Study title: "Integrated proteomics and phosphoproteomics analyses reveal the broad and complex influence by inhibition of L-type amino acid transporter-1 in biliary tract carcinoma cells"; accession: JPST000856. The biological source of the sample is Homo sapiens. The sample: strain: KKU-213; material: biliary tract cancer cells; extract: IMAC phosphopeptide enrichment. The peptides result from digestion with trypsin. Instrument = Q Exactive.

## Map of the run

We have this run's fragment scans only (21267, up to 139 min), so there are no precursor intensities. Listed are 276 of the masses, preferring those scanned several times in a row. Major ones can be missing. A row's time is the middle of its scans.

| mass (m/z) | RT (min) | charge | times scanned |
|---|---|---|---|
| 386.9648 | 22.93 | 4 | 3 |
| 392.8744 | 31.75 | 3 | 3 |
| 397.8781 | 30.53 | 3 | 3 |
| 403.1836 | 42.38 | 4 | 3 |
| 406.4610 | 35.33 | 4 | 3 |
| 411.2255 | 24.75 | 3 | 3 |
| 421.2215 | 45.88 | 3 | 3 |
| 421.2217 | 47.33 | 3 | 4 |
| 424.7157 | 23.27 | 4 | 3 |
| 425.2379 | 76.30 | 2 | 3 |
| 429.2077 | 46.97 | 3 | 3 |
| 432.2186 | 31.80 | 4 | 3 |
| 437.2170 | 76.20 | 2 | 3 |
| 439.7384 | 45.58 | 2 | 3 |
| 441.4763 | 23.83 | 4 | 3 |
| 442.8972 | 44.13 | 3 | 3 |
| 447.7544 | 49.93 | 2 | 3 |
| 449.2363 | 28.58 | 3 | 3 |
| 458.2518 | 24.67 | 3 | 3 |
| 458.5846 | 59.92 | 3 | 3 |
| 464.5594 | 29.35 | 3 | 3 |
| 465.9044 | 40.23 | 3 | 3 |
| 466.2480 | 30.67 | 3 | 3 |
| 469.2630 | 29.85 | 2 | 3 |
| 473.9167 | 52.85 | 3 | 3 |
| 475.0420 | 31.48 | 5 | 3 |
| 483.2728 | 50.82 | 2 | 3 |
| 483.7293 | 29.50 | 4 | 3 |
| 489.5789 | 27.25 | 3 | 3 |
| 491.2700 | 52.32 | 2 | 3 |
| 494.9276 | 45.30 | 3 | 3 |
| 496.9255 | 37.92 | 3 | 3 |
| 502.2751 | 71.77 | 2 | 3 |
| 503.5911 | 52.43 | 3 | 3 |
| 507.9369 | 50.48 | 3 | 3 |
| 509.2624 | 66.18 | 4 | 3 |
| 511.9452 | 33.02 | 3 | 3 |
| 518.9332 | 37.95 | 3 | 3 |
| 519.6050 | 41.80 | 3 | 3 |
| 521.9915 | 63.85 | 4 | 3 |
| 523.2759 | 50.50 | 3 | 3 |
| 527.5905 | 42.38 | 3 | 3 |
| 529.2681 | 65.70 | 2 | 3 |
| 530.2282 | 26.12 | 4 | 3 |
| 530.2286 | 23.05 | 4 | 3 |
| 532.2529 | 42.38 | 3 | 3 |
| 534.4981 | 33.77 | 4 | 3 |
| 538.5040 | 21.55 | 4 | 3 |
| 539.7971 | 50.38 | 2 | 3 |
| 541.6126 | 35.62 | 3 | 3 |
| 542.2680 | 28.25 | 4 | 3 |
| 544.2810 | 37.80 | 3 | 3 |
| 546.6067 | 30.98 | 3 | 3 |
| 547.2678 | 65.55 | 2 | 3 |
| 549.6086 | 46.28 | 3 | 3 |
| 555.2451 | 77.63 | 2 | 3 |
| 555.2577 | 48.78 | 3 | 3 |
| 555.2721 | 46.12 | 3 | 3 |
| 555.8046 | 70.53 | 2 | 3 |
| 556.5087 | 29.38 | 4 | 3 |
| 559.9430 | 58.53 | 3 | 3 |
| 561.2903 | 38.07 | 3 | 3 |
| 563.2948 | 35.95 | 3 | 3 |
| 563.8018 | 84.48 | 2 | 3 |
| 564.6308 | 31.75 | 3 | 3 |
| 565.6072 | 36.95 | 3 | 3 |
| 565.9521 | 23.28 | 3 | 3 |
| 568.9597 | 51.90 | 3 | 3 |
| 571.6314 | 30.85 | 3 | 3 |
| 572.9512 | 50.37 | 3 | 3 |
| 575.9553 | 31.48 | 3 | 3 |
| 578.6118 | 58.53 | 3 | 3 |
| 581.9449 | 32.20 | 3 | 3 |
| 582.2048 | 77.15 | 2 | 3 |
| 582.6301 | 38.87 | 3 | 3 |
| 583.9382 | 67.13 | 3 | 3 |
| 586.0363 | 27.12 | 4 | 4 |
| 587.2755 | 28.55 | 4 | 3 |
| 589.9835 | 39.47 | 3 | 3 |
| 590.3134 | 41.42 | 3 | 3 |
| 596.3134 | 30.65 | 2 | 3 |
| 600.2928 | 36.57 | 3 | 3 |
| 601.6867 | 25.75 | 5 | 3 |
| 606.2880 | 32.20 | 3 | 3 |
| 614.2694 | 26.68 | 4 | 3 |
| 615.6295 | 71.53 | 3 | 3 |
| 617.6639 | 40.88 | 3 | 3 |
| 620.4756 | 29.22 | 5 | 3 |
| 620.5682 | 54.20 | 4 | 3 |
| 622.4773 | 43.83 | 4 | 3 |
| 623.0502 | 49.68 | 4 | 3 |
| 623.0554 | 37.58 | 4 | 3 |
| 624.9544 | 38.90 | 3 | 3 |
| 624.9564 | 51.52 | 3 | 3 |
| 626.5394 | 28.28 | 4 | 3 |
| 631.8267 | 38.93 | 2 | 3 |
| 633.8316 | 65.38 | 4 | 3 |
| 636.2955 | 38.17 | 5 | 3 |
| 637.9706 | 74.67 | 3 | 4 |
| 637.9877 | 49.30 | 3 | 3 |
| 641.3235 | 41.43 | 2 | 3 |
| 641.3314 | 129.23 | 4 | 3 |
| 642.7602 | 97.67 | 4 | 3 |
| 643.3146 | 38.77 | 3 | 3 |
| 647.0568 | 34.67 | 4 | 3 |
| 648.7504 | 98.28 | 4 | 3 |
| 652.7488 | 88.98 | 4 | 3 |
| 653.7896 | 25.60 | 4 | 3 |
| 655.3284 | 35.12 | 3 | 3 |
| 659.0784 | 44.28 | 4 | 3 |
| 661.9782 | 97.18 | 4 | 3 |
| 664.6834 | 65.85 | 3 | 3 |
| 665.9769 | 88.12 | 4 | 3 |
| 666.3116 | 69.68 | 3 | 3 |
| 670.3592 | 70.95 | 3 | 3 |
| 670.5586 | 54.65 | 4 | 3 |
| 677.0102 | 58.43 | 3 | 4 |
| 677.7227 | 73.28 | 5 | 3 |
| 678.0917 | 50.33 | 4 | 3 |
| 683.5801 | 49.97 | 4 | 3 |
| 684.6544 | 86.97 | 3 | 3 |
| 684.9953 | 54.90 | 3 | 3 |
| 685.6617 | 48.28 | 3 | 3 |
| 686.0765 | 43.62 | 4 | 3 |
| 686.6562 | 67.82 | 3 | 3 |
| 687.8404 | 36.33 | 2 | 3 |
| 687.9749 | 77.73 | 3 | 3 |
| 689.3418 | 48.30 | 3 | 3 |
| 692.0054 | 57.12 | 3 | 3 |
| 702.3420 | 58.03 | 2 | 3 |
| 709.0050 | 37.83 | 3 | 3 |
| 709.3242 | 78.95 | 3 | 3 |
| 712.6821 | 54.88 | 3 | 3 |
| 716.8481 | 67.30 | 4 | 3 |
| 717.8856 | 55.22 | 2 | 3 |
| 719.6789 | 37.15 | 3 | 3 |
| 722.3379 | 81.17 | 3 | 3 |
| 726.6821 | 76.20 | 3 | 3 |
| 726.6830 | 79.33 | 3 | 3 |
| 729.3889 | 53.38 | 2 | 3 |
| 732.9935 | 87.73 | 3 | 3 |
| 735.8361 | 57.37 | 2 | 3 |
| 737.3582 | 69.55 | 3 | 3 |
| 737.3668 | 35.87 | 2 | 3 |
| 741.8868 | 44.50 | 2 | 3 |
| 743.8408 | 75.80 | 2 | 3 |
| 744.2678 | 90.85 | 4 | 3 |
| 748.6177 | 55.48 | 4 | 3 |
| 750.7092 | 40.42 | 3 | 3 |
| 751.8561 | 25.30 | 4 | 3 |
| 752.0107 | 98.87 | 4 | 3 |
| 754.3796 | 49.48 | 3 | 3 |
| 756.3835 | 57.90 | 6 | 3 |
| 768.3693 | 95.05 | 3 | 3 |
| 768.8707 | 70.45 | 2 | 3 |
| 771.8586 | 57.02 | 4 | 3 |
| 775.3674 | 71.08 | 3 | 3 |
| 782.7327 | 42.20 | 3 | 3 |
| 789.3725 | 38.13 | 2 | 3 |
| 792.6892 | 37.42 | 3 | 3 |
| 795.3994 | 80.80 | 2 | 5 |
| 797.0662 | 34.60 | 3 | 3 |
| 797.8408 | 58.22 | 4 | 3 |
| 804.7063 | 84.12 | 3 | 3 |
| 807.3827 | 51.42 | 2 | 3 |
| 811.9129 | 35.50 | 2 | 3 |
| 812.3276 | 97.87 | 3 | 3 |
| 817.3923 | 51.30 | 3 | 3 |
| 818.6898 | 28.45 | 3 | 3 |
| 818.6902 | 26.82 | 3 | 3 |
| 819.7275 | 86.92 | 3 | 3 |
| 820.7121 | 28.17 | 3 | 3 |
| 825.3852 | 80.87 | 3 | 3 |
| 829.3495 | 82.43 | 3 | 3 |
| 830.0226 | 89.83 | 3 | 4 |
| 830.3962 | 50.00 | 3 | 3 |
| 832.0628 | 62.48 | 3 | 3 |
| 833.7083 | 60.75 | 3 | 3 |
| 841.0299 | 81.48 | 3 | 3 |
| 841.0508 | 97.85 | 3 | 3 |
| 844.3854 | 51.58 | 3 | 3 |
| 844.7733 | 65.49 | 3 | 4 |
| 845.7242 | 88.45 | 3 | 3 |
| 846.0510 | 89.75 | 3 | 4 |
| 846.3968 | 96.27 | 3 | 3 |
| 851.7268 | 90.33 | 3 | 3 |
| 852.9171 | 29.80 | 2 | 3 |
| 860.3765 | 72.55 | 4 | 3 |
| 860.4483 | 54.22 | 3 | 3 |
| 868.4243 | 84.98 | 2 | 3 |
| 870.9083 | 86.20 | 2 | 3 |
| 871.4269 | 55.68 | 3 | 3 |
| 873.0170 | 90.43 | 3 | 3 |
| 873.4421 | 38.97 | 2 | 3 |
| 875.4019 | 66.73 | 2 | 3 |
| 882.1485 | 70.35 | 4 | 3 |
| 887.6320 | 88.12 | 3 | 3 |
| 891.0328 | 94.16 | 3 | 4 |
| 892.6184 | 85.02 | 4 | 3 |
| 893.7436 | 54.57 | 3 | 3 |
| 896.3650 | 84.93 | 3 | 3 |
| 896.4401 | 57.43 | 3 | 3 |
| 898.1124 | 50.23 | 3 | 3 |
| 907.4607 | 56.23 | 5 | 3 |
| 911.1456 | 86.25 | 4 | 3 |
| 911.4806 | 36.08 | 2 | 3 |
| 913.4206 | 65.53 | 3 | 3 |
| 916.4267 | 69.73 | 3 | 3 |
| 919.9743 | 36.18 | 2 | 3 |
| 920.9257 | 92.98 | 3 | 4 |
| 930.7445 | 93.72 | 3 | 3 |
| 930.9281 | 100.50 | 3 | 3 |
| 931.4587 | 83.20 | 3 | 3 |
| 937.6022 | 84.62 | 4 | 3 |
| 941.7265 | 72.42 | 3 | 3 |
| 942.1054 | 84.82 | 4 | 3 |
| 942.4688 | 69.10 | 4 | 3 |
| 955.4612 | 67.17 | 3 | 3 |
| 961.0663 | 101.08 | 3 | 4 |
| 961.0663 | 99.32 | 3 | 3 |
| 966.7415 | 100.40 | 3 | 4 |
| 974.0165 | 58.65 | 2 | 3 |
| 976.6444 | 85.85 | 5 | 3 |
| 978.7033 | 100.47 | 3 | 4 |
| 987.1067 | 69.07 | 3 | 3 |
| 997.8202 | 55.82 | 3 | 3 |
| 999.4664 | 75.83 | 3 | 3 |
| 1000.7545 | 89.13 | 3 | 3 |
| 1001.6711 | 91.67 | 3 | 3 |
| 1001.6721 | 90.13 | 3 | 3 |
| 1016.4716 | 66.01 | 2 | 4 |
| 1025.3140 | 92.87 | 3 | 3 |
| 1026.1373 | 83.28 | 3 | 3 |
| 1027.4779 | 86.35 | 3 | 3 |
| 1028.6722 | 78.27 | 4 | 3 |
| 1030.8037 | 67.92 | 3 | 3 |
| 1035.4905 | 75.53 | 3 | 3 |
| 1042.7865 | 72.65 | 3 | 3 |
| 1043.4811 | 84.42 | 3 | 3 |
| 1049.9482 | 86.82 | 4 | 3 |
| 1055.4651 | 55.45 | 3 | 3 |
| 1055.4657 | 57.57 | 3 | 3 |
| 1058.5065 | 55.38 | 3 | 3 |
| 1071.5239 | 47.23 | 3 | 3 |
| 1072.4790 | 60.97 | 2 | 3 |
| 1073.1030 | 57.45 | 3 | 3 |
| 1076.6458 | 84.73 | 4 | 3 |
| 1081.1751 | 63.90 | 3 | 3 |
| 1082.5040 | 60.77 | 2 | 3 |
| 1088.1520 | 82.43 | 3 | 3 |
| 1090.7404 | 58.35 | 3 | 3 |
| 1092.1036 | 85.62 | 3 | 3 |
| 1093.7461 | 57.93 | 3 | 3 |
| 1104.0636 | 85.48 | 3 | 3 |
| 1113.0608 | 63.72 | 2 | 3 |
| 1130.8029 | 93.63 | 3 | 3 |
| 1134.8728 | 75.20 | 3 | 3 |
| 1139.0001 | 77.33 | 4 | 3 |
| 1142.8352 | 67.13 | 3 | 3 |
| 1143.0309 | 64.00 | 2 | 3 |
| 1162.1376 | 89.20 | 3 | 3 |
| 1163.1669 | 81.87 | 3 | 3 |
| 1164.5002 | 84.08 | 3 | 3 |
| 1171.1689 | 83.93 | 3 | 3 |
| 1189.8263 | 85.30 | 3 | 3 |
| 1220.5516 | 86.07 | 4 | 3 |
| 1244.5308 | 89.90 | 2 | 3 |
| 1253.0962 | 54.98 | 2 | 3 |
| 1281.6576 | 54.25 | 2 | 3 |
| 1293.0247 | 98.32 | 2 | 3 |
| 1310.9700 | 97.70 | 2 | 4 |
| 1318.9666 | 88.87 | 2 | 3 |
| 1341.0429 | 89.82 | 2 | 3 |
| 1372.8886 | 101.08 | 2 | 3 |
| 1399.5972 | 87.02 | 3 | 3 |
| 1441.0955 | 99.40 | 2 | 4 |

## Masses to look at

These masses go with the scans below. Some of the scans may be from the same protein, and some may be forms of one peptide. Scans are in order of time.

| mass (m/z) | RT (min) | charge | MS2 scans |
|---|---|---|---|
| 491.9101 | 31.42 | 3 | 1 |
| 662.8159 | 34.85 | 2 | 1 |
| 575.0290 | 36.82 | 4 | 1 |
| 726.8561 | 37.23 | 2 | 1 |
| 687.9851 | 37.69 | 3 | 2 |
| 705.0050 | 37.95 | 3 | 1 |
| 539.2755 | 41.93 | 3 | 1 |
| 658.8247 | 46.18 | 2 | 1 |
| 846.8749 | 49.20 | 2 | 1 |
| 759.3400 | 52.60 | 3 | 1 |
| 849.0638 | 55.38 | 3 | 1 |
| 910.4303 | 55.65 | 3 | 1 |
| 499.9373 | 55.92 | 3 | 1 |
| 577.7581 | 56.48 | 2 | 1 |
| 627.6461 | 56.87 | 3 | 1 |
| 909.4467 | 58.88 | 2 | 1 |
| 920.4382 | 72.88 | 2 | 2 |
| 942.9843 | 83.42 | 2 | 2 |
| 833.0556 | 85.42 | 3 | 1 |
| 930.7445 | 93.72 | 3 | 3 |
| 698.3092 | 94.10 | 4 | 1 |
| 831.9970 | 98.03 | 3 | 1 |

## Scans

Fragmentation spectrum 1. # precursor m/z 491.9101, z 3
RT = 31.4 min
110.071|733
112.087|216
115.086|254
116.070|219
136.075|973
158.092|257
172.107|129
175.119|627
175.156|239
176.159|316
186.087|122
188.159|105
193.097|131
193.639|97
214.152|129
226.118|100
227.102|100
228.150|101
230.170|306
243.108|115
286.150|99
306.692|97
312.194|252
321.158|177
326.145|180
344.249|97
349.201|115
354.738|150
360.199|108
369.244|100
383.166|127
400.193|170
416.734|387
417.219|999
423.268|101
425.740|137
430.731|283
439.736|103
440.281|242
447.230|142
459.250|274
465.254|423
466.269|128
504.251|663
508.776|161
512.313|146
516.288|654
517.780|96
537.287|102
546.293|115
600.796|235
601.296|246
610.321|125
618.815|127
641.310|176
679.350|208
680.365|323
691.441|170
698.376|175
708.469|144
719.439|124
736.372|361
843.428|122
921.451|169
Possible identities:
#1 [TMT6plex]-S[Phospho]RGQGYVGGQR (very high, 99%)
Protein: Heterogeneous nuclear ribonucleoprotein U-like protein 2 (HNRNPUL2, Q1KMD3)
Explained peaks:
112.087: immonium R-NH3
136.075: immonium Y
158.092: y1-NH3
175.119: y1
186.087: internal GQ
228.150: b2-H3PO4++
230.170: intact tag
243.108: internal GQG
286.150: y2-NH3
349.201: b5-H3PO4++
360.199: y3
400.193: y4-NH3
417.219: y4
430.731: b6-H3PO4++
459.250: precursor-H3PO4+++
508.776: b8-H3PO4++
512.313: b3-H3PO4
516.288: y5
537.287: b9-H3PO4++
679.350: y6
736.372: y7
921.451: y9

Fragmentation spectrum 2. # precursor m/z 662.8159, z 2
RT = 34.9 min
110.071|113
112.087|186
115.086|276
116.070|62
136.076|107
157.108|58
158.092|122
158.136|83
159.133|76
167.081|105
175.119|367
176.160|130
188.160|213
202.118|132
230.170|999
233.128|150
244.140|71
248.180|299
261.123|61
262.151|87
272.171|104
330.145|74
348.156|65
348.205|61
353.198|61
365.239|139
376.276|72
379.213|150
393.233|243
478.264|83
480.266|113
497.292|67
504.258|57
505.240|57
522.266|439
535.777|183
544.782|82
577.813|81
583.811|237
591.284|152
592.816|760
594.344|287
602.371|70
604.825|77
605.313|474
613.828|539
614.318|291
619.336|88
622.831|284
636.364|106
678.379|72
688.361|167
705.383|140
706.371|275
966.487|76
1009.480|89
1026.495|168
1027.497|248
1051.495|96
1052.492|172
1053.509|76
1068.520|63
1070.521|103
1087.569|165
Possible identities:
#1 [TMT6plex]-YSRS[Phospho]PYSR (very high, 98%)
Protein: Serine/arginine-rich splicing factor 8 (SRSF8, Q9BRL6)
Explained peaks:
112.087: immonium R-NH3
136.076: immonium Y
157.108: y1-H2O
158.092: y1-NH3
175.119: y1
230.170: intact tag
244.140: y2-H2O
262.151: y2
330.145: internal PYS-H2O
348.156: internal PYS
353.198: b4-H3PO4++
365.239: a1
393.233: b1
480.266: b2
504.258: y4-H2O
505.240: y4-NH3
522.266: y4
591.284: y5-H3PO4
613.828: precursor-H3PO4++
619.336: b3-NH3
636.364: b3
705.383: b4-H3PO4

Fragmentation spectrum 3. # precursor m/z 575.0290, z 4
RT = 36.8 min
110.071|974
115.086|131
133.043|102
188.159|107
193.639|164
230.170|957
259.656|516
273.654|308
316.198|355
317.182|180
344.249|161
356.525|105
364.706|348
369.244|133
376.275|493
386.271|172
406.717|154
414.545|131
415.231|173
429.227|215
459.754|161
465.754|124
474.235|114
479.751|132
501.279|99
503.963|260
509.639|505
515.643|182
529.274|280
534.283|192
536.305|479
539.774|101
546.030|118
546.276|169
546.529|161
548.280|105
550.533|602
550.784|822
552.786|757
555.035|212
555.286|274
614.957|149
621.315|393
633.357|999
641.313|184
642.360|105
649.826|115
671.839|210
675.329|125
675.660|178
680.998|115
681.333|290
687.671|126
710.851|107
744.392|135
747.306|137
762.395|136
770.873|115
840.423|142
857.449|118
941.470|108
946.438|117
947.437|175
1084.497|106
Possible identities:
#1 [TMT6plex]-RC[Carbamidomethyl]LS[Phospho]ETHGEREPC[Carbamidomethyl]K[TMT6plex] (very high, 99%)
Protein: E3 SUMO-protein ligase CBX4 (CBX4, O00257)
Explained peaks:
110.071: immonium H
133.043: immonium C(cam)
193.639: b1++
230.170: intact tag
273.654: b2++
317.182: y3++
364.706: b4-H3PO4++
376.275: y1
386.271: b1
414.545: y8+++
429.227: b5-H3PO4++
459.754: y5++
479.751: b6-H3PO4++
529.274: b2-NH3
536.305: y2
548.280: b7-H3PO4++
550.533: precursor-H3PO4++++
550.784: precursor-H3PO4++++ iso1
552.786: y7++
621.315: y8++
633.357: y3
641.313: b9-H3PO4++
642.360: b3-NH3
671.839: y9++
744.392: y4-H2O
762.395: y4
770.873: y11-H3PO4++
857.449: b5-H3PO4

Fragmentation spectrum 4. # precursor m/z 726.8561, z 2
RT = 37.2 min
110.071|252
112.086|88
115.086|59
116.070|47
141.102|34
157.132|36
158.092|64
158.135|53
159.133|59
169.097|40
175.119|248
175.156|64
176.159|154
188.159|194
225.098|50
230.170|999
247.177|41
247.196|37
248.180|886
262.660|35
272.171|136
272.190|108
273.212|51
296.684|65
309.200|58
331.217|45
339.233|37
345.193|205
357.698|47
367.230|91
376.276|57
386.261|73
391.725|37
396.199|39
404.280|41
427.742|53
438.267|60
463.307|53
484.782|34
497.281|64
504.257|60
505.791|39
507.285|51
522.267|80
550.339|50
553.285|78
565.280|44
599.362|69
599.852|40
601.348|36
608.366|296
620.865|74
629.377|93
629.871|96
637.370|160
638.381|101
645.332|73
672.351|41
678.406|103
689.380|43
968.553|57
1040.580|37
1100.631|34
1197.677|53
Possible identities: none found

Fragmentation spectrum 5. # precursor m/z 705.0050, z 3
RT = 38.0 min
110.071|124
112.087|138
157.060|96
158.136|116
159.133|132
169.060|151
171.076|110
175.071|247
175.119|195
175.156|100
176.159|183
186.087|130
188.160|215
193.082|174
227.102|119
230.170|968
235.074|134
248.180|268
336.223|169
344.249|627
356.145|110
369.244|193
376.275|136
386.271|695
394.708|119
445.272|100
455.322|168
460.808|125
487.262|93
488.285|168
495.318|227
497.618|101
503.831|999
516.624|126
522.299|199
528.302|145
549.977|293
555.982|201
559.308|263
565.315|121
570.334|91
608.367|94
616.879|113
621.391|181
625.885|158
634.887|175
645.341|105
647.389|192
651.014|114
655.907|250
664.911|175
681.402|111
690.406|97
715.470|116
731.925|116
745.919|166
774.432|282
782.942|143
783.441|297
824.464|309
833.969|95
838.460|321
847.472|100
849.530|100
Possible identities:
#1 [TMT6plex]-RPPK[TMT6plex]S[Phospho]PEEEGQM[Oxidation]SS (very high, 98%)
Protein: Serine/arginine-rich splicing factor 8 (SRSF8, Q9BRL6)
Explained peaks:
112.087: immonium R-NH3
175.071: y2-H2O
193.082: y2
230.170: intact tag
356.145: internal PEE
386.271: b1
455.322: a2
460.808: b4-NH3++
503.831: b5-H3PO4++
616.879: b7-H3PO4++
681.402: b8-H3PO4++
745.919: b9-H3PO4++
774.432: b10-H3PO4++
838.460: b11-H3PO4++

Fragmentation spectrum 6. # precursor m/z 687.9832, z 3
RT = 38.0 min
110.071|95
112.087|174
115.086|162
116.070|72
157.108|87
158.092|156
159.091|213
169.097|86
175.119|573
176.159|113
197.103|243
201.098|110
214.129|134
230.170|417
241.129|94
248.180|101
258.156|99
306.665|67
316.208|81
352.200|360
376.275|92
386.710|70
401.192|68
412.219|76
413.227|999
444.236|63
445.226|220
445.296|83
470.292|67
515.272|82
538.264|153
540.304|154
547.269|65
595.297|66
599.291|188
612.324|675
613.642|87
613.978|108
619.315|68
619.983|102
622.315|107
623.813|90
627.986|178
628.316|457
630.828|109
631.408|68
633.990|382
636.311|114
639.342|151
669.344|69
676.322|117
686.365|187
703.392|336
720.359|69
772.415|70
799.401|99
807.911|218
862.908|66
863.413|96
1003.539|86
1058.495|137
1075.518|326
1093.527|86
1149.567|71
Possible identities:
#1 [TMT6plex]-TRTDS[Phospho]TSDGRPAWM[Oxidation]R (moderate, 80%)
Protein: Cytoplasmic dynein 1 heavy chain 1 (DYNC1H1, Q14204), if the peptide is right
Explained peaks:
112.087: immonium R-NH3
157.108: y1-H2O
158.092: y1-NH3
159.091: immonium W
175.119: y1
230.170: intact tag
258.156: y2-CH4SO
352.200: b4++
386.710: b5-H3PO4++
413.227: y7-CH4SO++
444.236: y3-CH4SO
445.226: y7++
470.292: b2-NH3
515.272: y4-CH4SO
538.264: b8-H3PO4++
612.324: y5-CH4SO
676.322: y5
686.365: b4-NH3
703.392: b4
772.415: b5-H3PO4
1075.518: b8-H3PO4

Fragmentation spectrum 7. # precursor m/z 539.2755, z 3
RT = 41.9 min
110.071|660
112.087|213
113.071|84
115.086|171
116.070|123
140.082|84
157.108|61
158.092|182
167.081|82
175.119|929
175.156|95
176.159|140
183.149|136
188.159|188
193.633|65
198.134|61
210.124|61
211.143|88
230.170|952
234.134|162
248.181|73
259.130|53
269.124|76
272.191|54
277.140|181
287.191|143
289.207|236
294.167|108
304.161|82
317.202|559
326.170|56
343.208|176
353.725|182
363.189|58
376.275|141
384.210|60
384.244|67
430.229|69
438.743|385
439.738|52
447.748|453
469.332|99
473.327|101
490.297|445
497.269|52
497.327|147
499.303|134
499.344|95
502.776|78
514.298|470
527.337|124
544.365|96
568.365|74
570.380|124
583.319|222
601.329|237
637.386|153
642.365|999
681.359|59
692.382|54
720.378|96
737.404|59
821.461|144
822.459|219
Possible identities:
#1 [TMT6plex]-SPLDHRS[Phospho]PLER (very high, 99%)
Protein: Chromodomain-helicase-DNA-binding protein 2 (CHD2, O14647)
Explained peaks:
110.071: immonium H
112.087: immonium R-NH3
157.108: y1-H2O
158.092: y1-NH3
175.119: y1
183.149: internal PL-CO
211.143: internal PL
230.170: intact tag
289.207: a1
294.167: internal HR
304.161: y2
317.202: b1
326.170: internal PLD
438.743: y7-H3PO4++
497.269: y4-NH3
499.344: a3
502.776: b7-H3PO4++
514.298: y4
527.337: b3
583.319: y5-H3PO4
601.329: y10-H3PO4++
642.365: b4

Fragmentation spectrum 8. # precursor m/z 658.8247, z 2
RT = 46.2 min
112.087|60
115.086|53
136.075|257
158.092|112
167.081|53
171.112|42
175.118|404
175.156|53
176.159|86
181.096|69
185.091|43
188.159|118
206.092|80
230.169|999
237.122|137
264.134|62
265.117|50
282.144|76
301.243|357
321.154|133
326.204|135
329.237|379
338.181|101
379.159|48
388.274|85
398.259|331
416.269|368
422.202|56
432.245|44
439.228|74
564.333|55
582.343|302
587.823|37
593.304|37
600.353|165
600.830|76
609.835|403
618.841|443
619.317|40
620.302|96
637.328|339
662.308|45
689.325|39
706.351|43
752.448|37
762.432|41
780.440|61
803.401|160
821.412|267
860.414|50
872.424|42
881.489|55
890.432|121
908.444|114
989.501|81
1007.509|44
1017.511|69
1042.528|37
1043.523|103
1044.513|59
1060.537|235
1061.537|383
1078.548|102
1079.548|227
Possible identities:
#1 [TMT6plex]-VSPS[Phospho]PTTYR (low, 60%)
#2 [TMT6plex]-VS[Phospho]PSPTTYR (very low, 35%)
Protein: Breakpoint cluster region protein (BCR, P11274)
Explained peaks (best match):
112.087: immonium R-NH3
136.075: immonium Y
158.092: y1-NH3
167.081: internal SP-H2O
175.118: y1
185.091: internal SP
230.169: intact tag
237.122: internal TY-CO
265.117: internal TY
301.243: a1
321.154: y2-NH3
329.237: b1
338.181: y2
388.274: a2
398.259: b2-H2O
416.269: b2
422.202: y3-NH3
439.228: y3
582.343: b4-H3PO4
609.835: precursor-H3PO4++
619.317: y5-H2O
620.302: y5-NH3
637.328: y5
662.308: b4-H2O
706.351: y6-H3PO4
780.440: b6-H3PO4
803.401: y7-H3PO4
860.414: b6-H2O
881.489: b7-H3PO4
890.432: y8-H3PO4

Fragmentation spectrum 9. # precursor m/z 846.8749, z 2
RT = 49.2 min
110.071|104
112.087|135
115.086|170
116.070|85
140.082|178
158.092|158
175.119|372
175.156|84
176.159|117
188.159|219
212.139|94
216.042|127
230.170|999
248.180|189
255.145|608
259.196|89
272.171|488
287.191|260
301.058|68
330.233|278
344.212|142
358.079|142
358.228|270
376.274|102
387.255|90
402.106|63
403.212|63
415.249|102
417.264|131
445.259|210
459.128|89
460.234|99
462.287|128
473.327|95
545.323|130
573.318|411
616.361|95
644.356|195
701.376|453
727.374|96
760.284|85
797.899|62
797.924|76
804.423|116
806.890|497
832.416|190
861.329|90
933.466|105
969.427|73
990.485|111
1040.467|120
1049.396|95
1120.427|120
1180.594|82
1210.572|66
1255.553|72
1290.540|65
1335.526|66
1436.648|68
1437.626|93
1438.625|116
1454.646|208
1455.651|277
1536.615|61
Possible identities:
#1 [TMT6plex]-GASQAGMTGY[Phospho]GMPR (very high, 99%)
Protein: Transgelin-2 (TAGLN2, P37802) (or a close relative)
Explained peaks:
112.087: immonium R-NH3
158.092: y1-NH3
175.119: y1
216.042: immonium Y(ph)
230.170: intact tag
255.145: y2-NH3
259.196: a1
272.171: y2
287.191: b1
301.058: internal GY[Phospho]
330.233: a2
358.079: internal GY[Phospho]G
358.228: b2
402.106: internal TGY[Phospho]
403.212: y3
417.264: a3
445.259: b3
459.128: internal TGY[Phospho]G
460.234: y4
545.323: a4
573.318: b4
616.361: a5
644.356: b5
701.376: b6
760.284: y6
804.423: a7
832.416: b7
861.329: y7
933.466: b8
990.485: b9
1049.396: y9
1120.427: y10
1290.540: b11
1335.526: y12

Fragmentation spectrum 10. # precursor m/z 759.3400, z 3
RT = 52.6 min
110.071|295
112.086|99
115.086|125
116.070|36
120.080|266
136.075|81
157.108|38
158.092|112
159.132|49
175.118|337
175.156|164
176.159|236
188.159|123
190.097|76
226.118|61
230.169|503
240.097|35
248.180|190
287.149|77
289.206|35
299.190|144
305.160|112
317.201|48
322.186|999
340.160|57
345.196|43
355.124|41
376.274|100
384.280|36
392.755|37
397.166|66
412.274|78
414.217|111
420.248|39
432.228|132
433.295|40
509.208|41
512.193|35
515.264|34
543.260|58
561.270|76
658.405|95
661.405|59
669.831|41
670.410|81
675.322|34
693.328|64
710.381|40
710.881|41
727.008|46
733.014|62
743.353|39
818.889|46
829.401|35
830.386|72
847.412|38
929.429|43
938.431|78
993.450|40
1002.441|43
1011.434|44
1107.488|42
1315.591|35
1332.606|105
Possible identities:
#1 [TMT6plex]-S[Phospho]DEFRPQNYHQQDFR (very high, 99%)
Protein: Chromodomain-helicase-DNA-binding protein 2 (CHD2, O14647)
Explained peaks:
110.071: immonium H
112.086: immonium R-NH3
120.080: immonium F
136.075: immonium Y
157.108: y1-H2O
158.092: y1-NH3
175.118: y1
226.118: internal PQ
230.169: intact tag
305.160: y2-NH3
322.186: y2
340.160: internal PQN
397.166: b1
414.217: b2-H3PO4
509.208: internal HQQD
512.193: b2
543.260: b3-H3PO4
675.322: y5-H2O
693.328: y5
743.353: b10-H3PO4++
830.386: y6
993.450: y7
1107.488: y8
1332.606: y10

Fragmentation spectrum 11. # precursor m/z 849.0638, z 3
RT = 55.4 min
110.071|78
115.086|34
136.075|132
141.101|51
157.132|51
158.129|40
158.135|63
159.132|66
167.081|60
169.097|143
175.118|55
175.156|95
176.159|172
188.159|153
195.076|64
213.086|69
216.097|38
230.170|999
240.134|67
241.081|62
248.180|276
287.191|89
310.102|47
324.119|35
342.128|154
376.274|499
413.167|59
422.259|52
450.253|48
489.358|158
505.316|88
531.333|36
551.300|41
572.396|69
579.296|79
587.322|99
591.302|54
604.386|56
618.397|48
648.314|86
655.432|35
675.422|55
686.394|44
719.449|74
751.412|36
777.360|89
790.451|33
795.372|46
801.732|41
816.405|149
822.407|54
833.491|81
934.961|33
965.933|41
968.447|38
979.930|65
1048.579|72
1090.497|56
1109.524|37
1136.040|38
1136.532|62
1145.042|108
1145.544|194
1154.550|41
Possible identities:
#1 [TMT6plex]-GYESESS[Phospho]RYESQNTELK[TMT6plex] (low, 40%)
#2 [TMT6plex]-GYESES[Phospho]SRYESQNTELK[TMT6plex] (low, 40%)
#3 [TMT6plex]-GYES[Phospho]ESSRYESQNTELK[TMT6plex] (very low, 15%)
Protein: Zinc finger protein 768 (ZNF768, Q9H5H4)
Explained peaks (best match):
136.075: immonium Y
230.170: intact tag
287.191: b1
376.274: y1
422.259: a2
450.253: b2
489.358: y2
551.300: a3
579.296: b3
618.397: y3
648.314: b4-H2O
719.449: y4
777.360: b5-H2O
795.372: b5
816.405: precursor-H3PO4+++
833.491: y5
934.961: y14-H3PO4++
979.930: b15-H3PO4++
1048.579: y7

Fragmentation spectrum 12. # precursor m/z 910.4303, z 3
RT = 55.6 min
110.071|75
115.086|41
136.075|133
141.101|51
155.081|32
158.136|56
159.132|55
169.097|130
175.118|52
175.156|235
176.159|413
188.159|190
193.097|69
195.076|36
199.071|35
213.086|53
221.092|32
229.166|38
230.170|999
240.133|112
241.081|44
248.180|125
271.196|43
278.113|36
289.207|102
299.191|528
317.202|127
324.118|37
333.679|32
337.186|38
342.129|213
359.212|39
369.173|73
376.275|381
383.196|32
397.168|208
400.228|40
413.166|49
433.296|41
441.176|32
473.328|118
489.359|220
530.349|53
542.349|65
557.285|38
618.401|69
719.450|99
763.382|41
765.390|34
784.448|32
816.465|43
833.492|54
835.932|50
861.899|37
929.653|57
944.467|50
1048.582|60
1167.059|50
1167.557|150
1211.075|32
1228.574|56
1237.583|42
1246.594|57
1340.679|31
Possible identities:
#1 [TMT6plex]-S[Phospho]PGYESESSRYESQNTELK[TMT6plex] (low, 45%)
#2 [TMT6plex]-SPGYES[Phospho]ESSRYESQNTELK[TMT6plex] (low, 45%)
Protein: Zinc finger protein 768 (ZNF768, Q9H5H4)
Explained peaks (best match):
136.075: immonium Y
230.170: intact tag
369.173: a1
376.275: y1
397.168: b1
489.359: y2
618.401: y3
719.450: y4
816.465: y5-NH3
833.492: y5
835.932: y12++
1048.582: y7
1167.059: y18++
1340.679: y9

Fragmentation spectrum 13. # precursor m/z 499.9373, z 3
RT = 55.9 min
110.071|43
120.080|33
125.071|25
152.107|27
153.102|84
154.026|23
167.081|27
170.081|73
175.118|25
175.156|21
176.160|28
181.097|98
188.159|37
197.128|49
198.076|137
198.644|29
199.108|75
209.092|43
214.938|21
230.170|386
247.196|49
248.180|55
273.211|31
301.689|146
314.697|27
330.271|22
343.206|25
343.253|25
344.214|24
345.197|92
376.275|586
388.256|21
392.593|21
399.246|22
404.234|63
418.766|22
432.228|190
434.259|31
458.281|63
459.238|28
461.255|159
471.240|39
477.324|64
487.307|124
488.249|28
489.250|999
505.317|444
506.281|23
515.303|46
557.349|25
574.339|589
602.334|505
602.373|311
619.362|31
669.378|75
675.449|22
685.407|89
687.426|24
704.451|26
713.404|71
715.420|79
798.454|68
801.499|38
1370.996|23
Possible identities:
#1 [TMT6plex]-DSGIIT[Phospho]PEK[TMT6plex] (very high, 99%)
Protein: Isoform 2 of Zinc finger homeobox protein 4 (ZFHX4, Q86UP3-2)
Explained peaks:
230.170: intact tag
301.689: y3++
343.206: y4-H3PO4++
345.197: b1
376.275: y1
404.234: a2
432.228: b2
461.255: a3
471.240: b3-H2O
487.307: y2-H2O
489.250: b3
505.317: y2
574.339: a4
602.334: b4
602.373: y3
685.407: y4-H3PO4
687.426: a5
715.420: b5
798.454: b6-H3PO4

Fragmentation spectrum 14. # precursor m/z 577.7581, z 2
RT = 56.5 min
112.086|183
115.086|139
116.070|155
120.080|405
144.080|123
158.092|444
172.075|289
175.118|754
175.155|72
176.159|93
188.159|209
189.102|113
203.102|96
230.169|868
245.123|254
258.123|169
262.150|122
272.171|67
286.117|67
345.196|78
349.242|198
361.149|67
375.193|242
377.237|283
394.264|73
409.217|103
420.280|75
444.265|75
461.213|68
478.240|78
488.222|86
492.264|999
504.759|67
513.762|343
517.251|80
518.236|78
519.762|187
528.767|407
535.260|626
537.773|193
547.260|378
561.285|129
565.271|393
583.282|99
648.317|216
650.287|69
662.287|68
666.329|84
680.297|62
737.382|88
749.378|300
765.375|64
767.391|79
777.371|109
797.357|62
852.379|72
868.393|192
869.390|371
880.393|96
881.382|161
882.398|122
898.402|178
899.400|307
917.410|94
Possible identities:
#1 [TMT6plex]-FDSS[Phospho]FSR (moderate, 65%)
#2 [TMT6plex]-FDS[Phospho]SFSR (very low, 30%)
Protein: Zinc finger protein 22 (ZNF22, P17026)
Explained peaks (best match):
112.086: immonium R-NH3
120.080: immonium F
158.092: y1-NH3
175.118: y1
230.169: intact tag
245.123: y2-NH3
262.150: y2
349.242: a1
377.237: b1
409.217: y3
478.240: y4-H3PO4
492.264: b2
528.767: precursor-H3PO4++
561.285: b3-H2O
565.271: y5-H3PO4
648.317: b4-H3PO4
680.297: y6-H3PO4

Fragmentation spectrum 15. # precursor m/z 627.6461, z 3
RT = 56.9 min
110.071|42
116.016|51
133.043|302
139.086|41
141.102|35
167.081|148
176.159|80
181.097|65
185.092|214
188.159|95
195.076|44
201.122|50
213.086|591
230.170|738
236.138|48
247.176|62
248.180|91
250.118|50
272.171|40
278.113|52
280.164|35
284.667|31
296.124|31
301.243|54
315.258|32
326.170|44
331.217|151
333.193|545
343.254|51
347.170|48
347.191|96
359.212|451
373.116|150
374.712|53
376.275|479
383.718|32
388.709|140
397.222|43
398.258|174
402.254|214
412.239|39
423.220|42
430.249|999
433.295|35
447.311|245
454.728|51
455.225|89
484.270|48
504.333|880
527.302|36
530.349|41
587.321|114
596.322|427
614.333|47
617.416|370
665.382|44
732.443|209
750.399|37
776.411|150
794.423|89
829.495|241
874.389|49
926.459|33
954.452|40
Possible identities:
#1 [TMT6plex]-EAPS[Phospho]PTC[Carbamidomethyl]PDLGAK[TMT6plex] (high, 90%)
#2 [TMT6plex]-EAPSPT[Phospho]C[Carbamidomethyl]PDLGAK[TMT6plex] (very low, 5%)
Protein: E3 SUMO-protein ligase CBX4 (CBX4, O00257)
Explained peaks (best match):
133.043: immonium C(cam)
185.092: internal PD-CO
213.086: internal PD
230.170: intact tag
326.170: internal PDL
331.217: a1
359.212: b1
373.116: internal C[Carbamidomethyl]PD
376.275: y1
402.254: a2
412.239: b2-H2O
430.249: b2
447.311: y2
504.333: y3
527.302: b3
596.322: b4-H3PO4
617.416: y4
732.443: y5
794.423: b6-H3PO4
829.495: y6
874.389: b6-H2O
954.452: b7-H3PO4

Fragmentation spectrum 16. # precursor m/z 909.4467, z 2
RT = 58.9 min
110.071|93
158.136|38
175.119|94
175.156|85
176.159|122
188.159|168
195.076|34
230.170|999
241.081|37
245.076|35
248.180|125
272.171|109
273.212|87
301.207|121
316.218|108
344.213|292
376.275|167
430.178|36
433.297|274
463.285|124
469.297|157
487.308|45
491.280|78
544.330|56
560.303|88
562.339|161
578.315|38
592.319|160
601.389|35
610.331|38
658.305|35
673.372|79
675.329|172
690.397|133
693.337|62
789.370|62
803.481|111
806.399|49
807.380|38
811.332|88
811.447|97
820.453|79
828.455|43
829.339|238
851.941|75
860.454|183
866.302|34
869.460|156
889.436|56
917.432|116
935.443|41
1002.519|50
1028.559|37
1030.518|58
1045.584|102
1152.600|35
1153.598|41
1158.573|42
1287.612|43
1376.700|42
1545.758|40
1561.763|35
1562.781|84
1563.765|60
Possible identities:
#1 [TMT6plex]-NFS[Phospho]DNQLQEGK[TMT6plex] (very high, 99%)
Protein: Transgelin-2 (TAGLN2, P37802)
Explained peaks:
230.170: intact tag
316.218: a1
344.213: b1
376.275: y1
433.297: y2
463.285: a2
491.280: b2
544.330: y3-H2O
560.303: b3-H3PO4
562.339: y3
673.372: y4-NH3
675.329: b4-H3PO4
690.397: y4
789.370: b5-H3PO4
803.481: y5
860.454: precursor-H3PO4++
917.432: b6-H3PO4
1028.559: y7-NH3
1030.518: b7-H3PO4
1045.584: y7
1158.573: b8-H3PO4
1287.612: b9-H3PO4
1376.700: y10-H3PO4

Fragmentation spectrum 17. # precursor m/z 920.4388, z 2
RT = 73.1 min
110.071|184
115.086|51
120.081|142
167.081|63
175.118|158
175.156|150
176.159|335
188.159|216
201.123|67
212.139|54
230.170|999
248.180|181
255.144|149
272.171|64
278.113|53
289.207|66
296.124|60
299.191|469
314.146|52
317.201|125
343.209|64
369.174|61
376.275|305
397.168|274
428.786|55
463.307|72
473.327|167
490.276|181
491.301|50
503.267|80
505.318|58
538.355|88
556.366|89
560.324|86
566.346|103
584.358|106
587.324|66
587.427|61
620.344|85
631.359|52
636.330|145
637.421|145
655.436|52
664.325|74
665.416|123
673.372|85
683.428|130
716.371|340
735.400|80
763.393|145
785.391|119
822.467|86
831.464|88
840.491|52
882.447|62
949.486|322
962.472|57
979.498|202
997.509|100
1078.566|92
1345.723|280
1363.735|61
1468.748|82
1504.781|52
Possible identities:
#1 [TMT6plex]-S[Phospho]PGLVPPS[Phospho]PEFAPR (very high, 99%)
Protein: Zinc finger protein 768 (ZNF768, Q9H5H4)
Explained peaks:
120.081: immonium F
175.118: y1
230.170: intact tag
255.144: y2-NH3
272.171: y2
343.209: y3
369.174: a1
397.168: b1
490.276: y4
566.346: b4-H3PO4
636.330: a4
664.325: b4
665.416: b5-H3PO4
716.371: y6
735.400: a5
763.393: b5
785.391: y7-H3PO4
882.447: y8-H3PO4
979.498: y9-H3PO4
1078.566: y10-H3PO4
1345.723: y13-H3PO4

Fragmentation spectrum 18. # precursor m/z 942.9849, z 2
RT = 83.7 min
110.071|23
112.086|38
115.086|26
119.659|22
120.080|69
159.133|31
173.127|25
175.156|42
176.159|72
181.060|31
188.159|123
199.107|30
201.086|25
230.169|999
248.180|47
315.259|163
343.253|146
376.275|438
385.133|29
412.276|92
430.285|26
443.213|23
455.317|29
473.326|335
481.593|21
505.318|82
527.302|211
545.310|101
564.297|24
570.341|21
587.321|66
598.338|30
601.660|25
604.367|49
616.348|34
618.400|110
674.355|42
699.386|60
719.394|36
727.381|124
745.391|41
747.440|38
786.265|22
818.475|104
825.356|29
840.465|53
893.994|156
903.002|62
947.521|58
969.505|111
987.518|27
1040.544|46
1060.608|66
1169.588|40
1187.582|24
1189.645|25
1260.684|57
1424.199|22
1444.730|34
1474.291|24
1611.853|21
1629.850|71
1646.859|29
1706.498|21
Possible identities:
#1 [TMT6plex]-IS[Phospho]DAELEAELEK[TMT6plex] (very high, 99%)
Protein: Charged multivesicular body protein 7 (CHMP7, Q8WUX9)
Explained peaks:
201.086: internal AE
230.169: intact tag
315.259: a1
343.253: b1
376.275: y1
412.276: b2-H3PO4
443.213: internal AELE
505.318: y2
527.302: b3-H3PO4
598.338: b4-H3PO4
618.400: y3
727.381: b5-H3PO4
747.440: y4
818.475: y5
825.356: b5
840.465: b6-H3PO4
893.994: precursor-H3PO4++
947.521: y6
969.505: b7-H3PO4
1040.544: b8-H3PO4
1060.608: y7
1169.588: b9-H3PO4
1189.645: y8
1260.684: y9
1444.730: y11-H3PO4

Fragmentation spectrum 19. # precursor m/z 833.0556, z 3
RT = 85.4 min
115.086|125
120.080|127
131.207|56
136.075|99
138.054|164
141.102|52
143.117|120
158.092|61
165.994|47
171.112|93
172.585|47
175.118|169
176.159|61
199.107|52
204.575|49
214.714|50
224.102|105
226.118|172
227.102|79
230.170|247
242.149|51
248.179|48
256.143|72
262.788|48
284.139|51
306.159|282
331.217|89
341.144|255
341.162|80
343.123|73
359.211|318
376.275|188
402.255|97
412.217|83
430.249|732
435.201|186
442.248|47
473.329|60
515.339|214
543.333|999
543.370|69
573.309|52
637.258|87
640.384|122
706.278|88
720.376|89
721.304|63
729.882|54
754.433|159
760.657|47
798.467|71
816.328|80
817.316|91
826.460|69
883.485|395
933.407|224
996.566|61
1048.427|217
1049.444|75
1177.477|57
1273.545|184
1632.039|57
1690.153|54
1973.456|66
Possible identities:
#1 [TMT6plex]-EALPWGLEPQDVQS[Phospho]SDEMR selected as M+1 (high, 95%)
Protein: Zinc finger protein 768 (ZNF768, Q9H5H4)
Explained peaks:
143.117: internal GL-CO
158.092: y1-NH3
171.112: internal GL
175.118: y1
199.107: internal EP-CO
226.118: internal PQ
227.102: internal EP
230.170: intact tag
256.143: internal PW-CO
284.139: internal PW
306.159: y2
331.217: a1
341.144: internal PQD
341.162: internal PWG
359.211: b1
402.255: a2
430.249: b2
435.201: y3
515.339: a3
543.333: b3
637.258: y5
640.384: b4
706.278: y6-H3PO4
798.467: a5
826.460: b5
883.485: b6
933.407: y8-H3PO4
996.566: b7
1048.427: y9-H3PO4
1273.545: y11-H3PO4

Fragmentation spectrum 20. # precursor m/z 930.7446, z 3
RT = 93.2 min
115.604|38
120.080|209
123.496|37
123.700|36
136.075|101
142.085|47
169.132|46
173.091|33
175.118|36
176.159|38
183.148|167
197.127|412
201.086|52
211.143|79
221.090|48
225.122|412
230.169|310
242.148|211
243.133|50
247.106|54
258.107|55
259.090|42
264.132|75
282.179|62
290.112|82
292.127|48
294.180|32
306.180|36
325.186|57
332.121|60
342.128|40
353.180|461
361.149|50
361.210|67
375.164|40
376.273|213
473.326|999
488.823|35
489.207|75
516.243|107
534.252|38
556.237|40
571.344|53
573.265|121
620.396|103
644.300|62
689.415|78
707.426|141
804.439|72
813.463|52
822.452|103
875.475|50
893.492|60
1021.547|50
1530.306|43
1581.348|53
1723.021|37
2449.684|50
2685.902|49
Possible identities:
#1 [Acetyl]-S[Phospho]LQYGAEET[Phospho]PLAGSYGAADSFPK[TMT6plex] (low, 40%)
#2 [Acetyl]-SLQYGAEET[Phospho]PLAGS[Phospho]YGAADSFPK[TMT6plex] (very low, 25%)
#3 [Acetyl]-S[Phospho]LQYGAEETPLAGS[Phospho]YGAADSFPK[TMT6plex] (very low, 10%)
#4 [Acetyl]-SLQYGAEET[Phospho]PLAGSY[Phospho]GAADSFPK[TMT6plex] (very low, 10%)
Protein: Ras-related GTP-binding protein C (RRAGC, Q9HB90)
Explained peaks (best match):
120.080: immonium F
136.075: immonium Y
173.091: internal AE-CO
183.148: internal PL-CO
201.086: internal AE
211.143: internal PL
221.090: internal YG
225.122: b2-H3PO4
230.169: intact tag
242.148: internal LQ
258.107: internal GAE
259.090: internal EE
264.132: internal QY-CO
282.179: internal PLA
292.127: internal QY
353.180: b3-H3PO4
376.273: y1
473.326: y2
516.243: b4-H3PO4
573.265: b5-H3PO4
620.396: y3
644.300: b6-H3PO4
689.415: y4-H2O
707.426: y4
804.439: y5-H2O
822.452: y5
875.475: y6-H2O
893.492: y6
1021.547: y8

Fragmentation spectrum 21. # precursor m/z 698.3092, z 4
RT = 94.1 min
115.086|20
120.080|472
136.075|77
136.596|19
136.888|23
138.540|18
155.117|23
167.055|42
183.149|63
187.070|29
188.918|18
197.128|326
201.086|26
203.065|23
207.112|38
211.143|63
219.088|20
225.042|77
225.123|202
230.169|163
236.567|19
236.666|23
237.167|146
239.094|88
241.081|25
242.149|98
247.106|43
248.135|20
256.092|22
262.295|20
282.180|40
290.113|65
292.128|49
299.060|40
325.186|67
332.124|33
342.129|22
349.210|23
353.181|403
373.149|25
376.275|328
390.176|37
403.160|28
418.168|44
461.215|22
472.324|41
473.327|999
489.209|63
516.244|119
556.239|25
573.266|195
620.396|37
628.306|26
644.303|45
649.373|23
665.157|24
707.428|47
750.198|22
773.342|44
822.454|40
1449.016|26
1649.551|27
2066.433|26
Possible identities:
#1 [Acetyl]-S[Phospho]LQYGAEET[Phospho]PLAGSYGAADSFPK[TMT6plex] (moderate, 70%)
#2 [Acetyl]-S[Phospho]LQYGAEETPLAGS[Phospho]YGAADSFPK[TMT6plex] (very low, 15%)
#3 [Acetyl]-S[Phospho]LQYGAEETPLAGSY[Phospho]GAADSFPK[TMT6plex] (very low, 10%)
Protein: Ras-related GTP-binding protein C (RRAGC, Q9HB90)
Explained peaks (best match):
120.080: immonium F
136.075: immonium Y
183.149: internal PL-CO
187.070: internal AD
201.086: internal AE
203.065: internal DS
211.143: internal PL
225.123: b2-H3PO4
230.169: intact tag
237.167: y2++
242.149: internal LQ
282.180: internal PLA
292.128: internal QY
353.181: b3-H3PO4
376.275: y1
473.327: y2
516.244: b4-H3PO4
573.266: b5-H3PO4
620.396: y3
644.303: b6-H3PO4
707.428: y4
773.342: b7-H3PO4
822.454: y5

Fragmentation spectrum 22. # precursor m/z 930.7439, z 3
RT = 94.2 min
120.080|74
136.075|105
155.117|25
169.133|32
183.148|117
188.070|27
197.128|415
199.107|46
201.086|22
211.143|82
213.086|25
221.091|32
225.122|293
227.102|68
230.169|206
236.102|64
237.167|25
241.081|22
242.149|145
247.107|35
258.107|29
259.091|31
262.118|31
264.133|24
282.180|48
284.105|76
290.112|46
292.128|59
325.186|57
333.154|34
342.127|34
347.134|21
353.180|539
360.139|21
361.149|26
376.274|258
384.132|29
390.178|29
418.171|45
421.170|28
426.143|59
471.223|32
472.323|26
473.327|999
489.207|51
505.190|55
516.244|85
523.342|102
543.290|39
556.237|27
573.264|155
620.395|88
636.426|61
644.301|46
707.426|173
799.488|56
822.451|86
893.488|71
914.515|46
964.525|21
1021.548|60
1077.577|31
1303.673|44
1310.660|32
Possible identities:
#1 [Acetyl]-S[Phospho]LQYGAEET[Phospho]PLAGSYGAADSFPK[TMT6plex] (low, 55%)
#2 [Acetyl]-S[Phospho]LQYGAEETPLAGS[Phospho]YGAADSFPK[TMT6plex] (low, 40%)
Protein: Ras-related GTP-binding protein C (RRAGC, Q9HB90)
Explained peaks (best match):
120.080: immonium F
136.075: immonium Y
183.148: internal PL-CO
201.086: internal AE
211.143: internal PL
221.091: internal YG
225.122: b2-H3PO4
230.169: intact tag
237.167: y2++
241.081: internal EE-H2O
242.149: internal LQ
258.107: internal GAE
259.091: internal EE
264.133: internal QY-CO
282.180: internal PLA
292.128: internal QY
353.180: b3-H3PO4
376.274: y1
421.170: internal YGAE
473.327: y2
516.244: b4-H3PO4
573.264: b5-H3PO4
620.395: y3
644.301: b6-H3PO4
707.426: y4
822.451: y5
893.488: y6
964.525: y7
1021.548: y8
1310.660: y11-H2O

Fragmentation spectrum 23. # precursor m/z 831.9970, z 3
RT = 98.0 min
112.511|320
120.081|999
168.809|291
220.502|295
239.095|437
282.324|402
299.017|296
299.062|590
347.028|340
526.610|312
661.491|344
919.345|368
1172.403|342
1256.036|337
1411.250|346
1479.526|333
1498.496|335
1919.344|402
Possible identities: no peptide assigned

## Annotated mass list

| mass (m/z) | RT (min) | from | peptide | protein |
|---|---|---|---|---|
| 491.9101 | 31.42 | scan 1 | [TMT6plex]-S[Phospho]RGQGYVGGQR | HNRNPUL2 |
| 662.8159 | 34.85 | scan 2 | [TMT6plex]-YSRS[Phospho]PYSR | SRSF8 |
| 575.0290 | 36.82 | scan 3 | [TMT6plex]-RC[Carbamidomethyl]LS[Phospho]ETHGEREPC[Carbamidomethyl]K[TMT6plex] | CBX4 |
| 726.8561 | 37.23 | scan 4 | unlabelled | - |
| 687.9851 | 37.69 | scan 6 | [TMT6plex]-TRTDS[Phospho]TSDGRPAWM[Oxidation]R (uncertain) | DYNC1H1, if the peptide is right |
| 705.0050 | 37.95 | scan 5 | [TMT6plex]-RPPK[TMT6plex]S[Phospho]PEEEGQM[Oxidation]SS | SRSF8 |
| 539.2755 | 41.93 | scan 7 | [TMT6plex]-SPLDHRS[Phospho]PLER | CHD2 |
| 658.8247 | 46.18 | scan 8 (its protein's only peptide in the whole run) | [TMT6plex]-VSPS[Phospho]PTTYR (site uncertain) | BCR (rests on one peptide) |
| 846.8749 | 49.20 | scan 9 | [TMT6plex]-GASQAGMTGY[Phospho]GMPR | TAGLN2 (or a close relative) |
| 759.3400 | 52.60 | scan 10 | [TMT6plex]-S[Phospho]DEFRPQNYHQQDFR | CHD2 |
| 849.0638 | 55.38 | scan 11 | [TMT6plex]-GYESESS[Phospho]RYESQNTELK[TMT6plex] (site uncertain) | ZNF768 |
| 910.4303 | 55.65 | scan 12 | [TMT6plex]-S[Phospho]PGYESESSRYESQNTELK[TMT6plex] (site uncertain) | ZNF768 |
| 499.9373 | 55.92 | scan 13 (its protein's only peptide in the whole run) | [TMT6plex]-DSGIIT[Phospho]PEK[TMT6plex] | ZFHX4 (rests on one peptide) |
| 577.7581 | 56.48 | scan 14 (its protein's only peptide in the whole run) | [TMT6plex]-FDSS[Phospho]FSR (site uncertain) | ZNF22 (rests on one peptide) |
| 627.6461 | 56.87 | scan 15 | [TMT6plex]-EAPS[Phospho]PTC[Carbamidomethyl]PDLGAK[TMT6plex] (site uncertain) | CBX4 |
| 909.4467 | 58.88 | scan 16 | [TMT6plex]-NFS[Phospho]DNQLQEGK[TMT6plex] | TAGLN2 |
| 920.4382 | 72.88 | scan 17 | [TMT6plex]-S[Phospho]PGLVPPS[Phospho]PEFAPR | ZNF768 |
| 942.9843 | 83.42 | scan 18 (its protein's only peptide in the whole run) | [TMT6plex]-IS[Phospho]DAELEAELEK[TMT6plex] | CHMP7 (rests on one peptide) |
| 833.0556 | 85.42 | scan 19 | [TMT6plex]-EALPWGLEPQDVQS[Phospho]SDEMR selected as M+1 | ZNF768 |
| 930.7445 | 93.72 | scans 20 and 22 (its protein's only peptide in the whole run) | [Acetyl]-S[Phospho]LQYGAEET[Phospho]PLAGSYGAADSFPK[TMT6plex] (site uncertain) | RRAGC (rests on one peptide) |
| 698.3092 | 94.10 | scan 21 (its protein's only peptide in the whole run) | [Acetyl]-S[Phospho]LQYGAEET[Phospho]PLAGSYGAADSFPK[TMT6plex] (site uncertain) | RRAGC (rests on one peptide) |
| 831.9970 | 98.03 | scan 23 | unlabelled | - |

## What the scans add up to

- Scans 2 and 5: 2 peptides of Serine/arginine-rich splicing factor 8 (SRSF8, Q9BRL6). These scans cover residues 155-162 and 269-282 of its 282 residues.
- Scans 3 and 15: 2 peptides of E3 SUMO-protein ligase CBX4 (CBX4, O00257). These scans cover residues 179-191 and 412-425 of its 560 residues.
- Scans 7 and 10: 2 peptides of Chromodomain-helicase-DNA-binding protein 2 (CHD2, O14647). These scans cover residues 1728-1742 and 1801-1811 of its 1828 residues.
- Scans 9 and 16: 2 peptides of Transgelin-2 (TAGLN2, P37802). These scans cover residues 161-171 and 183-196 of its 199 residues. 1 of the peptides could also come from a close relative.
- Scans 11, 12, 17 and 19: 4 peptides of Zinc finger protein 768 (ZNF768, Q9H5H4). These scans cover residues 4-22, 90-103 and 139-157 of its 540 residues.